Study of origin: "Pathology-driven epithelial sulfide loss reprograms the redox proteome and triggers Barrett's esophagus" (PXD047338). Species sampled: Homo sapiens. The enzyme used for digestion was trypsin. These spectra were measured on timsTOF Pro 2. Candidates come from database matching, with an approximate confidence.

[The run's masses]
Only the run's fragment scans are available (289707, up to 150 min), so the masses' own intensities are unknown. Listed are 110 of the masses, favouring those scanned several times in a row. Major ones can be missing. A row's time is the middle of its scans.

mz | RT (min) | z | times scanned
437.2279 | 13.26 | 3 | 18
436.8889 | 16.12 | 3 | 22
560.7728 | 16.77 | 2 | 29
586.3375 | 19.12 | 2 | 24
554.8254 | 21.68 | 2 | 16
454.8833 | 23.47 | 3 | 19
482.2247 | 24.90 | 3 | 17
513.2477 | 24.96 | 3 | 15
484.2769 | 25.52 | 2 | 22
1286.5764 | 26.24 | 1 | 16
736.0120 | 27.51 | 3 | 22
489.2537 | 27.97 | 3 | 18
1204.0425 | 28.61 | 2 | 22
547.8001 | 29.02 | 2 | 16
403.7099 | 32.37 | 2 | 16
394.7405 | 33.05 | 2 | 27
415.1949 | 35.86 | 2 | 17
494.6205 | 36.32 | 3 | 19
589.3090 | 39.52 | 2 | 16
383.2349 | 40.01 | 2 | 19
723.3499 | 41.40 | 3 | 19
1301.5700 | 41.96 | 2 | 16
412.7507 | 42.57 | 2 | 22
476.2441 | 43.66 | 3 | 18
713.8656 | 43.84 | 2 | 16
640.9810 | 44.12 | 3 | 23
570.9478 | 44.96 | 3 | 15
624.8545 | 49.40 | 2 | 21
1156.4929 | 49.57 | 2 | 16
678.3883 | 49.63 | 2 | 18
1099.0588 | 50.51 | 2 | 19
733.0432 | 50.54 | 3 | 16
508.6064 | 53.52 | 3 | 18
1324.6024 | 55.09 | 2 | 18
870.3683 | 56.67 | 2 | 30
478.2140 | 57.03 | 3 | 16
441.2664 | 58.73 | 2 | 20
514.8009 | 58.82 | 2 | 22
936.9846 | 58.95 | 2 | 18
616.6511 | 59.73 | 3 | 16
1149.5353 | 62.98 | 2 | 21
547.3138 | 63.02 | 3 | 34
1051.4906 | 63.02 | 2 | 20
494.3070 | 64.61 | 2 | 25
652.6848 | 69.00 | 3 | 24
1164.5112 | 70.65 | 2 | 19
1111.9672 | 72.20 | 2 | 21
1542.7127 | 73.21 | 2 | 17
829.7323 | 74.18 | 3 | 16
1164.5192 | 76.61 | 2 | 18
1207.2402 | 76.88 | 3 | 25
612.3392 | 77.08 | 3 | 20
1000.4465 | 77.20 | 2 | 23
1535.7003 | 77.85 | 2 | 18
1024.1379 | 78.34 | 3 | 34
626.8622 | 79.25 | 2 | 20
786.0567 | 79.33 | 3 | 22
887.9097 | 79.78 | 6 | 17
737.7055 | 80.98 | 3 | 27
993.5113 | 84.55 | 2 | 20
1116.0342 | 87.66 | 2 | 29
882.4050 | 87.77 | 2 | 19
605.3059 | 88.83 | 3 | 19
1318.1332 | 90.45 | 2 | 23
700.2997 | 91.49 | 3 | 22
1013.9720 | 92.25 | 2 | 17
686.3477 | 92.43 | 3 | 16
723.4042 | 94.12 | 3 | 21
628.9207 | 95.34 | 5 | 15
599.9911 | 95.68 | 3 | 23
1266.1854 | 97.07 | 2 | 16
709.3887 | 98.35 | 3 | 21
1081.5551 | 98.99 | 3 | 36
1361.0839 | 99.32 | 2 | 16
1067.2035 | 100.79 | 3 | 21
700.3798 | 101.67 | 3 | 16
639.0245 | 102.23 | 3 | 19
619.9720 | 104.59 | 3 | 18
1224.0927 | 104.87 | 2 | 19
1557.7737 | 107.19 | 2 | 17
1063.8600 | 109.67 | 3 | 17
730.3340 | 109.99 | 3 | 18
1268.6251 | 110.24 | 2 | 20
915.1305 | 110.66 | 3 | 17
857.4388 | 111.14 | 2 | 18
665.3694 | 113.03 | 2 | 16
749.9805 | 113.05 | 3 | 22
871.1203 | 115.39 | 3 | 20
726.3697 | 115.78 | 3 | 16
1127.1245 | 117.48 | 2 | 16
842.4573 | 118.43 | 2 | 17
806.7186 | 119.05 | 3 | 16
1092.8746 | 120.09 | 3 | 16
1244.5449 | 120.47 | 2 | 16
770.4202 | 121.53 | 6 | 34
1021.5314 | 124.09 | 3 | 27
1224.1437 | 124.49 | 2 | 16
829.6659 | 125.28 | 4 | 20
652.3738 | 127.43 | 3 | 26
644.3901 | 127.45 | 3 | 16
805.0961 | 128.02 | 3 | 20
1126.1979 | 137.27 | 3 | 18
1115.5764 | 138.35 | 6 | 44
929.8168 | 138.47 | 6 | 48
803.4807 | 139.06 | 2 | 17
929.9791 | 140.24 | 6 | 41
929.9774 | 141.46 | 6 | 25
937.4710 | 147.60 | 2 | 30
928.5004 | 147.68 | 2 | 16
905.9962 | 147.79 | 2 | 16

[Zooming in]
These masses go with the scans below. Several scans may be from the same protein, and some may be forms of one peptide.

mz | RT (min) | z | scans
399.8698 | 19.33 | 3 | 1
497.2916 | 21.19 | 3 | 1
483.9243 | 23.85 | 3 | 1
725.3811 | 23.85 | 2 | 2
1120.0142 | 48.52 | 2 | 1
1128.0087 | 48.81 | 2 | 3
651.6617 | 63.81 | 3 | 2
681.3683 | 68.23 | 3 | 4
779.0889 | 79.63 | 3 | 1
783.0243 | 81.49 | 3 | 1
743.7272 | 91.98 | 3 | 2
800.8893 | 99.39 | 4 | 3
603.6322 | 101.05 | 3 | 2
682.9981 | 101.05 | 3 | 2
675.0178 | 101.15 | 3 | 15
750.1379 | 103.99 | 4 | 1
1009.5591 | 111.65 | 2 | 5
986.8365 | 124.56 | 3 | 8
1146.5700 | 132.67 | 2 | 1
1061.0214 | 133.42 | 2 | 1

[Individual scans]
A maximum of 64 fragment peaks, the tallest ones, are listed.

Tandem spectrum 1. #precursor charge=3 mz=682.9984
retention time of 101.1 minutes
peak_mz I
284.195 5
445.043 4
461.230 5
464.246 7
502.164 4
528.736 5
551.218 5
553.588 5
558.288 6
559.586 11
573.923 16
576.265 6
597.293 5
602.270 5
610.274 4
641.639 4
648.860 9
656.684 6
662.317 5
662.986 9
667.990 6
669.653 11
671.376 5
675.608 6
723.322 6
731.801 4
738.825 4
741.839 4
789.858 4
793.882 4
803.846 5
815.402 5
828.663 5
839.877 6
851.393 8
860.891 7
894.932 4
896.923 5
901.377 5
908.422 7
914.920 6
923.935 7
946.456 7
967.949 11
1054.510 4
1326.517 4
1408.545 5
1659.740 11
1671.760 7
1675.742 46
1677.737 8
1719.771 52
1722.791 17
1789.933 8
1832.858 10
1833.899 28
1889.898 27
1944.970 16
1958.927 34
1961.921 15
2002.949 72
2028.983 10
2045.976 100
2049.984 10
Ion assignments:
461.230,y4
576.265,y5
723.322,y6
1719.771,y15
1832.858,y16
793.882,b14 2+
851.393,y15-H2O 2+
908.422,y16-NH3 2+
Top hit: ITLPVDFVTADKFDENAK with an aluminium ion in place of three protons (+23.958 Da); the site is not settled (tentative, 40%) or another sequence or form (tentative, 60%)
Protein: Phosphoglycerate kinase 1 (PGK1, P00558), if the peptide is right

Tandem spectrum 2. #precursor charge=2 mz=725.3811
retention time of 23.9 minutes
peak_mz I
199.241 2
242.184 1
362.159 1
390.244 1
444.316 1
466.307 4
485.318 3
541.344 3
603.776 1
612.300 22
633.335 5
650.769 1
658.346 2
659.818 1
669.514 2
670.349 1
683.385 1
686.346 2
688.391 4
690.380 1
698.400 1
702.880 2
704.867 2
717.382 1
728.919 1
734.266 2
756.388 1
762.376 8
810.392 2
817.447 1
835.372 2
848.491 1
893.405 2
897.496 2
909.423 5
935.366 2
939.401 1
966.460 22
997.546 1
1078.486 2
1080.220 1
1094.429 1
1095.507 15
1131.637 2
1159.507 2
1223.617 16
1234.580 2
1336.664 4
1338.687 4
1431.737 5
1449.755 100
Ion assignments:
390.244,y3
633.335,y5
762.376,y6
966.460,y8
1095.507,y9
1223.617,y10
612.300,y10 2+
1336.664,y11
541.344,b5
688.391,b6
817.447,b7
1078.486,y9-NH3
466.307,b4-H2O
Top hit: LLKEGFENESKR (confident, 99%)
Protein: Guanylate-binding protein 2 (GBP2, P32456)

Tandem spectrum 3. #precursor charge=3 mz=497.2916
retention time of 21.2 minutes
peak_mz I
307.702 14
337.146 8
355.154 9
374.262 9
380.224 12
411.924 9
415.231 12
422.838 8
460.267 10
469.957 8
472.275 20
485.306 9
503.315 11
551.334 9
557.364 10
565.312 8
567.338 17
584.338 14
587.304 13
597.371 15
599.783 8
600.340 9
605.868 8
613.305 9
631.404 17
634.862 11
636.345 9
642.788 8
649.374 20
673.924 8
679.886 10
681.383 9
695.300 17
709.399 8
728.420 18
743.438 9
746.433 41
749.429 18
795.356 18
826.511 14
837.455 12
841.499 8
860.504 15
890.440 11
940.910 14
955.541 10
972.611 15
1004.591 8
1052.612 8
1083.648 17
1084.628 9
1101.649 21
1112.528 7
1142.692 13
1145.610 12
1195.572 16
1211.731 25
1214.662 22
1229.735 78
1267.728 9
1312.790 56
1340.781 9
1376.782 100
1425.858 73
Ion assignments:
380.224,y6 2+
1376.782,y11
1101.649,b9
1229.735,b10
485.306,y4-NH3
679.886,y11-H2O 2+
600.340,b5-H2O
841.499,b7-H2O
1211.731,b10-H2O
Top hit: LFTQKLQELKNK (doubtful, 35%) or HLVSQRPAGRRGR (doubtful, 15%) or another sequence or form (tentative, 50%)
Protein: Guanylate-binding protein 2 (GBP2, P32456), if the peptide is right

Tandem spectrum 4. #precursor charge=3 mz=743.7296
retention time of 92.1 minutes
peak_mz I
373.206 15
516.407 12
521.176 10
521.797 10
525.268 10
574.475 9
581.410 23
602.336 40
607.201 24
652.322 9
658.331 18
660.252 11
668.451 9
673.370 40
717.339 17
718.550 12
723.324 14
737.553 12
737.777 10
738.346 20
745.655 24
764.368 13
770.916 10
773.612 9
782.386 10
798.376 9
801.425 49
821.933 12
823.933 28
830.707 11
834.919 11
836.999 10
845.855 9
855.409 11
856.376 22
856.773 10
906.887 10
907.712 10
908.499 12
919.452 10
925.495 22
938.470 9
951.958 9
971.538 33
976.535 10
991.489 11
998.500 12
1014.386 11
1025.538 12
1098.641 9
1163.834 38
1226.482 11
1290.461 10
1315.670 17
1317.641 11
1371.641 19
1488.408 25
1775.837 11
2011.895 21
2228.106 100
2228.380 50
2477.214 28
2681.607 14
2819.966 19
Ion assignments:
602.336,y4
673.370,y5
801.425,y6
971.538,y8
521.797,y9 2+
717.339,y12 2+
581.410,b5
668.451,b6
1315.670,b12
658.331,b12 2+
1025.538,y9-NH3
908.499,b8-NH3
Top hit: RVVLLSQEM[+15.9949]DAGLQAWQLR (confident, 99%)
Protein: Large ribosomal subunit protein mL52 (MRPL52, Q86TS9)

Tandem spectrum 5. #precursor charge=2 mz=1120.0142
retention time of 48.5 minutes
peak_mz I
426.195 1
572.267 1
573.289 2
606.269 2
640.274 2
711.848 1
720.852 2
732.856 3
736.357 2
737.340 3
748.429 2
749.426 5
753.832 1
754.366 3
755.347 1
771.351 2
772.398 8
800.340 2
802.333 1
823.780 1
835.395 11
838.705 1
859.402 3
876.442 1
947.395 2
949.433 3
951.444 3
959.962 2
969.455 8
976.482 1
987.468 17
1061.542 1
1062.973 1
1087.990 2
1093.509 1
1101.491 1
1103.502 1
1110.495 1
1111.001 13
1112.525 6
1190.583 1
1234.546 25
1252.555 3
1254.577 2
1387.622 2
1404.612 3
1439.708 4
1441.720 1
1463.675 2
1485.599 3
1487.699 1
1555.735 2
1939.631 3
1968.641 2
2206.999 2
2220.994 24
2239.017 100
Ion assignments:
835.395,y8
949.433,y9
1252.555,y11
572.267,b5
772.398,b7
859.402,b8
987.468,b9
1404.612,b12
1234.546,y11-H2O
426.195,b4-NH3
754.366,b7-H2O
755.347,b7-NH3
969.455,b9-H2O
1387.622,b12-NH3
1111.001,parent-H2O 2+
2239.017,parent
Top hit: QLNSESLSQW[+15.9949]TNPSTM[+15.9949]ANAK (doubtful, 35%) or QLNSESLSQW[+15.9949]TNP[+15.9949]STMANAK (doubtful, 5%) or another sequence or form (tentative, 60%)
Protein: Serpin B5 (SERPINB5, P36952), if the peptide is right

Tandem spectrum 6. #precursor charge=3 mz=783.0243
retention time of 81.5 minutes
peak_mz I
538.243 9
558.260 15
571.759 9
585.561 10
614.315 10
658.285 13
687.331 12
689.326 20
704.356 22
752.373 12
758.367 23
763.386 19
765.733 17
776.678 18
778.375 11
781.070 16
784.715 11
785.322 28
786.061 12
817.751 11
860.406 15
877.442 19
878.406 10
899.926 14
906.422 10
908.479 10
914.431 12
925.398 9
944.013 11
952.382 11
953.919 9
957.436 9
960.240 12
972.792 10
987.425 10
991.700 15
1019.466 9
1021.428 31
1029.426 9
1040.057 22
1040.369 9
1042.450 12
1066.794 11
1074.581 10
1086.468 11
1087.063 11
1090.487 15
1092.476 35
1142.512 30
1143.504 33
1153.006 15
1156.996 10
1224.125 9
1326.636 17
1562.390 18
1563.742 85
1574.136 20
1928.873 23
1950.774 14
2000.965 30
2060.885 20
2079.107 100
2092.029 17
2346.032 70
Ion assignments:
704.356,y6
906.422,y8
1021.428,y9
1092.476,y10
1029.426,b9
1142.512,b10
571.759,b10 2+
1326.636,b12
687.331,y6-NH3
914.431,y16-H2O 2+
Top hit: DLTDGHFENILADN[+0.9840]SVNDQTK (leaning, 80%) or another sequence or form (doubtful, 20%)
Protein: Serpin B5 (SERPINB5, P36952), if the peptide is right

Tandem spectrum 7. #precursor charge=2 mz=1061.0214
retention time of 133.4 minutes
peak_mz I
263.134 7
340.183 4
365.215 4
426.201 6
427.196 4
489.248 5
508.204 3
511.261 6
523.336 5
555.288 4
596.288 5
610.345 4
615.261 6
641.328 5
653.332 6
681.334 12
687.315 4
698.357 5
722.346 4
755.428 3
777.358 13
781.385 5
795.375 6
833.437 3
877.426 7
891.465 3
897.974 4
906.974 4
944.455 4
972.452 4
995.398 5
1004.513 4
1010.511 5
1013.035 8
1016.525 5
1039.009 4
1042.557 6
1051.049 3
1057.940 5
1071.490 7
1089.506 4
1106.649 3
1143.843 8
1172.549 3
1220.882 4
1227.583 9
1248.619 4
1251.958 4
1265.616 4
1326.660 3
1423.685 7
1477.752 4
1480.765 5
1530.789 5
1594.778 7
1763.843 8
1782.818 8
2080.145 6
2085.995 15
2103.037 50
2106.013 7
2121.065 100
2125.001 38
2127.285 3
Ion assignments: none
Top hit: unidentified

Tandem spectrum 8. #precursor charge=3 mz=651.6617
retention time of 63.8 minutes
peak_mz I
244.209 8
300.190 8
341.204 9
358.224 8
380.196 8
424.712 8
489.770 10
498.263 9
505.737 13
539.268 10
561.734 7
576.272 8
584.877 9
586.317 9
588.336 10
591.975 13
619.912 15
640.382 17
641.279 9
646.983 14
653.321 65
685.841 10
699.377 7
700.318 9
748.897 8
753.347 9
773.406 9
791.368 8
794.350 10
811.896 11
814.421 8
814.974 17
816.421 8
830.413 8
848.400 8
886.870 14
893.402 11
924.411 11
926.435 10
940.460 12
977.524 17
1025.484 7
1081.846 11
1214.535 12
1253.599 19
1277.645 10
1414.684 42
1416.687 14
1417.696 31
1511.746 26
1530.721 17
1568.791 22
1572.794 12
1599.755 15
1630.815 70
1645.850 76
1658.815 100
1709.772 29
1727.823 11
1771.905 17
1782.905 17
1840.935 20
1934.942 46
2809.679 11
Ion assignments:
791.368,y6
576.272,y14 3+
977.524,b8
1277.645,b11
1414.684,b12
1511.746,b13
1658.815,b14
1771.905,b15
1709.772,y14-NH3
1630.815,a14
Top hit: ILQHKDELNADHPFIY (tentative, 45%) or another sequence or form (tentative, 55%)
Protein: Serpin B5 (SERPINB5, P36952), if the peptide is right

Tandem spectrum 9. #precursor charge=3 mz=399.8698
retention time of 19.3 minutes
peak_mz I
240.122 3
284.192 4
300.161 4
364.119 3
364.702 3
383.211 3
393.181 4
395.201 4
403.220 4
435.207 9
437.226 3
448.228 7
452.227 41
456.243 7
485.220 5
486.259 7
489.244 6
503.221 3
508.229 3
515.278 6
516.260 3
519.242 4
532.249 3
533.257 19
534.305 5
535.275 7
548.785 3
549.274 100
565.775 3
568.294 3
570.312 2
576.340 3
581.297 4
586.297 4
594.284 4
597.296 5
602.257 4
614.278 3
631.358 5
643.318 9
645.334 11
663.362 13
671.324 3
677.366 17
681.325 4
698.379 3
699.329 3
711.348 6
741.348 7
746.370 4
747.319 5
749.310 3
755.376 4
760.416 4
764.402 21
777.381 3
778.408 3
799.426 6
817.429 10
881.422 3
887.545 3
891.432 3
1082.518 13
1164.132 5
Ion assignments:
395.201,y3
452.227,y4
549.274,y5
677.366,y6
764.402,y7
456.243,y8 2+
535.275,y10 2+
746.370,b7
435.207,y4-NH3
532.249,y5-NH3
503.221,b5-H2O
Top hit: QGTFSKPGGYR (confident, 99%)
Protein: Guanylate-binding protein 2 (GBP2, P32456)

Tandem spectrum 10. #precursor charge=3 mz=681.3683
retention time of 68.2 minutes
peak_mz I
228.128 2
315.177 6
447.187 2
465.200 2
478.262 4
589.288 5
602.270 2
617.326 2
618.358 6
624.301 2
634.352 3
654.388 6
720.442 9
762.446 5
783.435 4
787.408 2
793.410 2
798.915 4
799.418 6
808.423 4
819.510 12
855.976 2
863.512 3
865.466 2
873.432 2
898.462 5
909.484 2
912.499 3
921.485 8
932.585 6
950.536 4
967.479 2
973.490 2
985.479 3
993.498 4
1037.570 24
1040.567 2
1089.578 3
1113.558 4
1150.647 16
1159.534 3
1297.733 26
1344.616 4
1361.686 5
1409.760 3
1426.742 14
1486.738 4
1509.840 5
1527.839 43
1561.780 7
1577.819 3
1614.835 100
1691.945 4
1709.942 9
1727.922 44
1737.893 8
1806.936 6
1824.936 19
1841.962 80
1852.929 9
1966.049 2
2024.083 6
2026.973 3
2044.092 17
Ion assignments:
478.262,y4
863.512,y7
950.536,y8
1037.570,y9
1150.647,y10
1614.835,y14
1727.922,y15
1841.962,y16
921.485,y16 2+
1824.936,b16
798.915,y14-H2O 2+
1806.936,b16-H2O
799.418,y14-H2O 2+ M+1
Top hit: SLNLSTEFISSTKRPYAK (confident, 99%)
Protein: Serpin B5 (SERPINB5, P36952)

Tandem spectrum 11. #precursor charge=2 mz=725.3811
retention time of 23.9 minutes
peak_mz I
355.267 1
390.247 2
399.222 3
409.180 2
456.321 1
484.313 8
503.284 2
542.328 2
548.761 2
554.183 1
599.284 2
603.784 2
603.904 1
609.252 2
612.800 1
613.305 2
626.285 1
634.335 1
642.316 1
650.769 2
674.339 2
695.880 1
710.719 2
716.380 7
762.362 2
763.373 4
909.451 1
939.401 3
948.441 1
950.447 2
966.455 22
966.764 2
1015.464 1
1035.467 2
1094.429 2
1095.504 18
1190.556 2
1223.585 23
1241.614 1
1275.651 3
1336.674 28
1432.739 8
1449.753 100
Same precursor as scan 2 and at about the same time. The peaks in common include that scan's y3, y6, y8, y9 and y11.
Ion assignments:
390.247,y3
762.362,y6
909.451,y7
966.455,y8
1095.504,y9
1223.585,y10
1336.674,y11
355.267,b3
484.313,b4
1275.651,b11
948.441,y8-H2O
603.784,y10-NH3 2+
716.380,parent-H2O 2+
1449.753,parent
Top hit: LLKEGFENESKR (confident, 99%)
Protein: Guanylate-binding protein 2 (GBP2, P32456)

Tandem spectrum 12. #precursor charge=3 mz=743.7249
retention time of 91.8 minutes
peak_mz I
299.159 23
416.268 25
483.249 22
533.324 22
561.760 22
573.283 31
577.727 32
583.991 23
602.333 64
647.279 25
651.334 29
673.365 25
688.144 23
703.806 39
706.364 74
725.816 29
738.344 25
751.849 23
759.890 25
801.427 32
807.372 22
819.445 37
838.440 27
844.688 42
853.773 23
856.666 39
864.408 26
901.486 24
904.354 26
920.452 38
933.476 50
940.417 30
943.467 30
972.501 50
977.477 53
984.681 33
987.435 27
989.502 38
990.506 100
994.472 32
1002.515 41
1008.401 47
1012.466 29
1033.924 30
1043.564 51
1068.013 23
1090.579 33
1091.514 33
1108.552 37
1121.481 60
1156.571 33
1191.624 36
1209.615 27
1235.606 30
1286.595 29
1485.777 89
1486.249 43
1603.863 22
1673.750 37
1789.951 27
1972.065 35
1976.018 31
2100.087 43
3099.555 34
Same precursor as scan 4 and at about the same time. Recurring here: that scan's y4, y5 and y6.
Ion assignments:
416.268,y3
602.333,y4
673.365,y5
801.427,y6
706.364,b13-NH3 2+
Top hit: RVVLLSQEM[+15.9949]DAGLQAWQLR (tentative, 60%) or another sequence or form (tentative, 40%)
Protein: Large ribosomal subunit protein mL52 (MRPL52, Q86TS9), if the peptide is right

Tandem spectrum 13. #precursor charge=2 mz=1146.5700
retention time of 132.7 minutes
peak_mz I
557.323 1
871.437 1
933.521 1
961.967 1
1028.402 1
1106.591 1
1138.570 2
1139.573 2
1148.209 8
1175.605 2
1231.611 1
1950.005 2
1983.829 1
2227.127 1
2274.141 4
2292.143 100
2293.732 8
Ion assignments:
933.521,y8
1175.605,y10
871.437,b15-H2O 2+
2292.143,parent
Top hit: [-17.0265]-QKEVQM[+15.9949]NFLNQLTSVFNPR (tentative, 60%) or another sequence or form (tentative, 40%)
Protein: E3 ubiquitin-protein ligase UBR4 (UBR4, Q5T4S7), if the peptide is right

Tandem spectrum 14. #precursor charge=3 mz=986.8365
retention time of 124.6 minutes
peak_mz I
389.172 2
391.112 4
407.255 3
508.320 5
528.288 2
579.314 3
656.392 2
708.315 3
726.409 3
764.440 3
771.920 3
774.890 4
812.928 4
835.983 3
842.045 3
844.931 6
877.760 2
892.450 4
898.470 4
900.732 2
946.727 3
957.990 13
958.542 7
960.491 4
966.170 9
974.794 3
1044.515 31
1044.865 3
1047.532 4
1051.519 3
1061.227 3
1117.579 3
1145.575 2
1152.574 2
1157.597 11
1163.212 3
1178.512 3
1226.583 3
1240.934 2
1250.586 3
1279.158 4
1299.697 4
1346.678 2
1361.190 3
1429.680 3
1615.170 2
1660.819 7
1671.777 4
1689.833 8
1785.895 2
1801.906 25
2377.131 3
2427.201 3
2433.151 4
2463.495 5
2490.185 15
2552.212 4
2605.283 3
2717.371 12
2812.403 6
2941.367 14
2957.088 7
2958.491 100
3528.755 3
Ion assignments:
508.320,y4
726.409,y6
1044.515,y10
1157.597,y11
579.314,y11 2+
2377.131,y21
2717.371,y24
844.931,b14 2+
1801.906,b15
957.990,b16 2+
1152.574,b21 2+
2552.212,b23
2812.403,b25
2427.201,y22-CH4SO
1671.777,b14-NH3
892.450,b15-H2O 2+
2433.151,b22-H2O
2958.491,parent
Top hit: IQLINNM[+31.9898]LDKVNEMIIGGGM[+15.9949]AFTFLK (doubtful, 25%) or IQLINNMLDKVNEM[+31.9898]IIGGGM[+15.9949]AFTFLK (doubtful, 15%) or another sequence or form (tentative, 60%)
Protein: Phosphoglycerate kinase 1 (PGK1, P00558), if the peptide is right

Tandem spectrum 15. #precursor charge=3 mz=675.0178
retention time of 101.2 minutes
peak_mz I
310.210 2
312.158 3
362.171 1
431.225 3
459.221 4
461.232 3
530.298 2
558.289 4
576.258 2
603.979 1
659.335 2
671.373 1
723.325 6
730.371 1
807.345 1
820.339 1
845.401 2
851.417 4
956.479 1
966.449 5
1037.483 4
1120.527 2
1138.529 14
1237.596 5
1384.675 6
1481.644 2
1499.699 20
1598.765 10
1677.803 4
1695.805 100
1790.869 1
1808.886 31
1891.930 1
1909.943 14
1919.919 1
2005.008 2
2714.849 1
Ion assignments:
461.232,y4
576.258,y5
723.325,y6
362.171,y6 2+
851.417,y7
966.449,y8
1037.483,y9
1138.529,y10
1237.596,y11
1384.675,y12
1499.699,y13
1598.765,y14
1695.805,y15
1808.886,y16
1909.943,y17
1120.527,y10-H2O
1677.803,y15-H2O
1790.869,y16-H2O
1891.930,y17-H2O
310.210,b3-H2O
459.221,int. PVDF
558.289,int. PVDFV
659.335,int. PVDFVT
Top hit: ITLPVDFVTADKFDENAK (confident, 99%)
Protein: Phosphoglycerate kinase 1 (PGK1, P00558)

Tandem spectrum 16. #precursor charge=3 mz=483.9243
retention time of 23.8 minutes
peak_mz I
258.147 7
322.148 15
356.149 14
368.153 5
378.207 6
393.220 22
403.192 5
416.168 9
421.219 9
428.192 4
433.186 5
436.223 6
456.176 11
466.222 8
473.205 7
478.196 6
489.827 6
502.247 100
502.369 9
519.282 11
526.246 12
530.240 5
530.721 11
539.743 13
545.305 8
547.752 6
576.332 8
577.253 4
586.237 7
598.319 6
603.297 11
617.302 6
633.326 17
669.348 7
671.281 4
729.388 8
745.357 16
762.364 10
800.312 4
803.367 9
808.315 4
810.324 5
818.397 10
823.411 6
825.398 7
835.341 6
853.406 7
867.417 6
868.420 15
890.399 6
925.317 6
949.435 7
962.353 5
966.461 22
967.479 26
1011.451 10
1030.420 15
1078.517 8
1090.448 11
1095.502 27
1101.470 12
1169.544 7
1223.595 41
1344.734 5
The same neutral mass as scan 2, at another charge and at about the same time. The peaks in common include that scan's y5, y6, y8, y9 and y10.
Ion assignments:
519.282,y4
633.326,y5
762.364,y6
966.461,y8
1095.502,y9
1223.595,y10
745.357,y6-NH3
949.435,y8-NH3
539.743,y9-NH3 2+
603.297,y10-H2O 2+
Top hit: LLKEGFENESKR (confident, 99%)
Protein: Guanylate-binding protein 2 (GBP2, P32456)

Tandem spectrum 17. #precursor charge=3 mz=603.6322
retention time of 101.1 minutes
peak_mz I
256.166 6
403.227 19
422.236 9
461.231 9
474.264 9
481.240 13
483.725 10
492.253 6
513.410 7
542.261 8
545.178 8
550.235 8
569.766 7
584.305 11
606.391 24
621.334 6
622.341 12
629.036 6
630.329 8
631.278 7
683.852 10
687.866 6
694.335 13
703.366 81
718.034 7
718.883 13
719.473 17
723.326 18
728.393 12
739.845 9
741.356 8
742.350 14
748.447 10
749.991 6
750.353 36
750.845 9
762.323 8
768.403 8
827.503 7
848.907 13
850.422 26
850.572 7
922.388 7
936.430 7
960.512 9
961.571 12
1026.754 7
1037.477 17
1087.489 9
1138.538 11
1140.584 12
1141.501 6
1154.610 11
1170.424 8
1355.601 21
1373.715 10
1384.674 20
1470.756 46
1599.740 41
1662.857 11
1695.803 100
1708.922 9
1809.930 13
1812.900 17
Relative to scan 15, this peptide measures about 214.16 Da lighter. The peaks in common include scan 15's y4, y6, y9, y10, y12 and y15.
Ion assignments:
461.231,y4
723.326,y6
483.725,y8 2+
1037.477,y9
1138.538,y10
569.766,y10 2+
1384.674,y12
750.353,y13 2+
1695.803,y15
Top hit: LPVDFVTADKFDENAK (confident, 99%)
Protein: Phosphoglycerate kinase 1 (PGK1, P00558)

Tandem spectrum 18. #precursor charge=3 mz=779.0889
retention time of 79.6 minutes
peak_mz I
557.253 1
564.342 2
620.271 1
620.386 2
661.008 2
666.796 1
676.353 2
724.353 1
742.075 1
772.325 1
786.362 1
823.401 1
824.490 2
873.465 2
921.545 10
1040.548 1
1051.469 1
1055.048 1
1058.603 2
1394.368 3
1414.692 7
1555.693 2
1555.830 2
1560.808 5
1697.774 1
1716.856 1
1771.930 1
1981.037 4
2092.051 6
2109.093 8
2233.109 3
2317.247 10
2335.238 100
Ion assignments:
564.342,y4
824.490,y6
921.545,y7
1058.603,y8
1981.037,y16
661.008,y16 3+
2109.093,y17
1055.048,y17 2+
620.386,b5
1414.692,b12
1771.930,b15
2092.051,y17-NH3
2335.238,parent
Top hit: ILQHKDELNADHPFIYIIR (fairly confident, 90%)
Protein: Serpin B5 (SERPINB5, P36952)

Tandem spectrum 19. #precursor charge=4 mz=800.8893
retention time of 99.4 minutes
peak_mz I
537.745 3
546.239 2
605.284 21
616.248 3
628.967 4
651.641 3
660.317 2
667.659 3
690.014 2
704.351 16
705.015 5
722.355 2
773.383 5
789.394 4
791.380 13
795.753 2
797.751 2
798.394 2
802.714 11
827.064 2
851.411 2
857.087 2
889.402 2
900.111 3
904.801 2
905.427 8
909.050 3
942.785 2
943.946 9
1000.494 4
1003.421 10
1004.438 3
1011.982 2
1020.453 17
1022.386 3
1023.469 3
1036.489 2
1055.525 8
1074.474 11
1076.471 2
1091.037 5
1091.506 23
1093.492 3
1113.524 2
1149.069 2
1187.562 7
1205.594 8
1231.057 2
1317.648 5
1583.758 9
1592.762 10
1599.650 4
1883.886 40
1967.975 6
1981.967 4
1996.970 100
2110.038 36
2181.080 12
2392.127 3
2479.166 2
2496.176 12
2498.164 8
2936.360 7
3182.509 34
Ion assignments:
605.284,y5
704.351,y6
791.380,y7
905.427,y8
1020.453,y9
1091.506,y10
546.239,y10 2+
1317.648,y12
1883.886,b17
1996.970,b18
2110.038,b19
1055.525,b19 2+
2181.080,b20
1091.037,b20 2+
1205.594,b22 2+
773.383,y7-H2O
1003.421,y9-NH3
1074.474,y10-NH3
537.745,y10-NH3 2+
1187.562,y11-NH3
2392.127,b22-H2O
2479.166,b23-H2O
2936.360,b27-NH3
Top hit: GQINNSIKDLTDGHFENILADNSVNDQTK (fairly confident, 90%)
Protein: Serpin B5 (SERPINB5, P36952)

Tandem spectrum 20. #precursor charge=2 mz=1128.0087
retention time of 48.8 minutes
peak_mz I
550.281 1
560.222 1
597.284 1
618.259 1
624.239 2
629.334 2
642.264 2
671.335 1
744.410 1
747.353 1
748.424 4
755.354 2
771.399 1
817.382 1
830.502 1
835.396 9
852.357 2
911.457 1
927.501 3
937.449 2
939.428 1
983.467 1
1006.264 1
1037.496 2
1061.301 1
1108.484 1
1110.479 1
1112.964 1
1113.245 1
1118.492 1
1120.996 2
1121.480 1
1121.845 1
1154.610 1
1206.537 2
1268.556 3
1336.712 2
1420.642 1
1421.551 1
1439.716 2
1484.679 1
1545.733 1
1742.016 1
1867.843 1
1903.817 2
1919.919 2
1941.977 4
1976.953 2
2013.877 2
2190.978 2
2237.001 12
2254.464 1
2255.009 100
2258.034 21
Ion assignments:
835.396,y8
1268.556,y11
2013.877,y18
1420.642,b12
771.399,y8-CH4SO
817.382,y8-H2O
642.264,b6-NH3
755.354,b7-NH3
Top hit: QLNSESLSQW[+31.9898]TNPSTM[+15.9949]ANAK (doubtful, 30%) or QLNSESLSQW[+31.9898]TNP[+15.9949]STMANAK (doubtful, 5%) or another sequence or form (leaning, 65%)
Protein: Serpin B5 (SERPINB5, P36952), if the peptide is right

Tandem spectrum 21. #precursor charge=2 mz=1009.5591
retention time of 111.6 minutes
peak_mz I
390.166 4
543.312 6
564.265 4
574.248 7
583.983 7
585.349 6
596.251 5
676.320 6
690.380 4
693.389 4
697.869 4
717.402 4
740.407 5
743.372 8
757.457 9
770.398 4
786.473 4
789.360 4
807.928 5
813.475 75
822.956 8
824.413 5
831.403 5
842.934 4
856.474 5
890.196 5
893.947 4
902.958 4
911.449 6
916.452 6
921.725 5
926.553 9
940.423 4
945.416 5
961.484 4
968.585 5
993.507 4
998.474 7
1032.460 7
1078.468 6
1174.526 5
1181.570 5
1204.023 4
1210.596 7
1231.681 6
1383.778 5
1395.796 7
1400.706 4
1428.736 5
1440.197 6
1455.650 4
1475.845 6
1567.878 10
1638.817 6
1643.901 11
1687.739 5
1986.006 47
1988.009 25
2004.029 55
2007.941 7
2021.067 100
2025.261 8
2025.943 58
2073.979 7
Ion assignments: none
Top hit: unassigned

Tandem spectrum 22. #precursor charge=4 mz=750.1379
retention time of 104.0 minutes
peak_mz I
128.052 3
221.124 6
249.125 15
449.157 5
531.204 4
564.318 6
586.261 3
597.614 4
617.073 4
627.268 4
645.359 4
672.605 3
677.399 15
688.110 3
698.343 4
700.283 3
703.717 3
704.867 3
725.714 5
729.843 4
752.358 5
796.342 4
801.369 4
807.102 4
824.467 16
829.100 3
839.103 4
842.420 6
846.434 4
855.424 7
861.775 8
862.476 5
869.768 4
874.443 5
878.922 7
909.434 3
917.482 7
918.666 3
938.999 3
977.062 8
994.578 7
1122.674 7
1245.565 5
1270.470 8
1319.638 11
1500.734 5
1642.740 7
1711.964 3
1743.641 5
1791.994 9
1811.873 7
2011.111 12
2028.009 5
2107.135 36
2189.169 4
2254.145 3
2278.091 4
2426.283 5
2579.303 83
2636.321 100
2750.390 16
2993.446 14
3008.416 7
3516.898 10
Ion assignments:
564.318,y4
677.399,y5
824.467,y6
994.578,y8
2107.135,y18
2254.145,y19
2579.303,y23
2636.321,y24
688.110,y25 4+
249.125,b2
221.124,a2
Top hit: TFIGPGGNM[+15.9949]PGYLRPETAQGIFLNFKR (fairly confident, 90%)
Protein: Glycine--tRNA ligase (GARS1, P41250)

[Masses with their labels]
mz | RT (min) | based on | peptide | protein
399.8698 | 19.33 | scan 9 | QGTFSKPGGYR | GBP2
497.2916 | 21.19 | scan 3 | LFTQKLQELKNK (only a guess) | GBP2, if the peptide is right
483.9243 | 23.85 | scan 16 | LLKEGFENESKR | GBP2
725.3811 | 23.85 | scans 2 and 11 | LLKEGFENESKR | GBP2
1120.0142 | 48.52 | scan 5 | QLNSESLSQW[+15.9949]TNPSTM[+15.9949]ANAK (only a guess) | SERPINB5, if the peptide is right
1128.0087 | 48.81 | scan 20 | QLNSESLSQW[+31.9898]TNPSTM[+15.9949]ANAK (only a guess) | SERPINB5, if the peptide is right
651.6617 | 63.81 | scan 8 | ILQHKDELNADHPFIY (only a guess) | SERPINB5, if the peptide is right
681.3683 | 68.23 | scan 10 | SLNLSTEFISSTKRPYAK | SERPINB5
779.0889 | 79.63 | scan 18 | ILQHKDELNADHPFIYIIR | SERPINB5
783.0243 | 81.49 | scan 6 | DLTDGHFENILADN[+0.9840]SVNDQTK (uncertain) | SERPINB5, if the peptide is right
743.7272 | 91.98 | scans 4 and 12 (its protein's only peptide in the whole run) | RVVLLSQEM[+15.9949]DAGLQAWQLR | MRPL52 (rests on one peptide)
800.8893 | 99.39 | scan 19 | GQINNSIKDLTDGHFENILADNSVNDQTK | SERPINB5
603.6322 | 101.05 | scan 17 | LPVDFVTADKFDENAK | PGK1
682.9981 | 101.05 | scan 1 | ITLPVDFVTADKFDENAK, carrying an aluminium ion in place of three protons (+23.958 Da) at an undetermined site (only a guess) | PGK1, if the peptide is right
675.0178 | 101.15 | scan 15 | ITLPVDFVTADKFDENAK | PGK1
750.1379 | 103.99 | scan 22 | TFIGPGGNM[+15.9949]PGYLRPETAQGIFLNFKR | GARS1
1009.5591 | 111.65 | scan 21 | unlabelled | -
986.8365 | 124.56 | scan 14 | IQLINNM[+31.9898]LDKVNEMIIGGGM[+15.9949]AFTFLK (only a guess) | PGK1, if the peptide is right
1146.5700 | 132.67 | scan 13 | [-17.0265]-QKEVQM[+15.9949]NFLNQLTSVFNPR (uncertain) | UBR4, if the peptide is right
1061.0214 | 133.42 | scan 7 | unlabelled | -

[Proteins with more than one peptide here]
- Scans 2, 9, 11 and 16: 2 peptides of Guanylate-binding protein 2 (GBP2, P32456). These scans cover residues 422-432 and 558-569 of its 591 residues. Scan 3 may belong here too.
- Scans 10, 18 and 19: 3 peptides of Serpin B5 (SERPINB5, P36952). These scans cover residues 97-114, 130-158 and 341-359 of its 375 residues. Scans 5, 6, 8 and 20 may belong here too.
- Scans 15 and 17: 2 peptides of Phosphoglycerate kinase 1 (PGK1, P00558). These scans cover residues 280-297 of its 417 residues. Scans 1 and 14 may belong here too.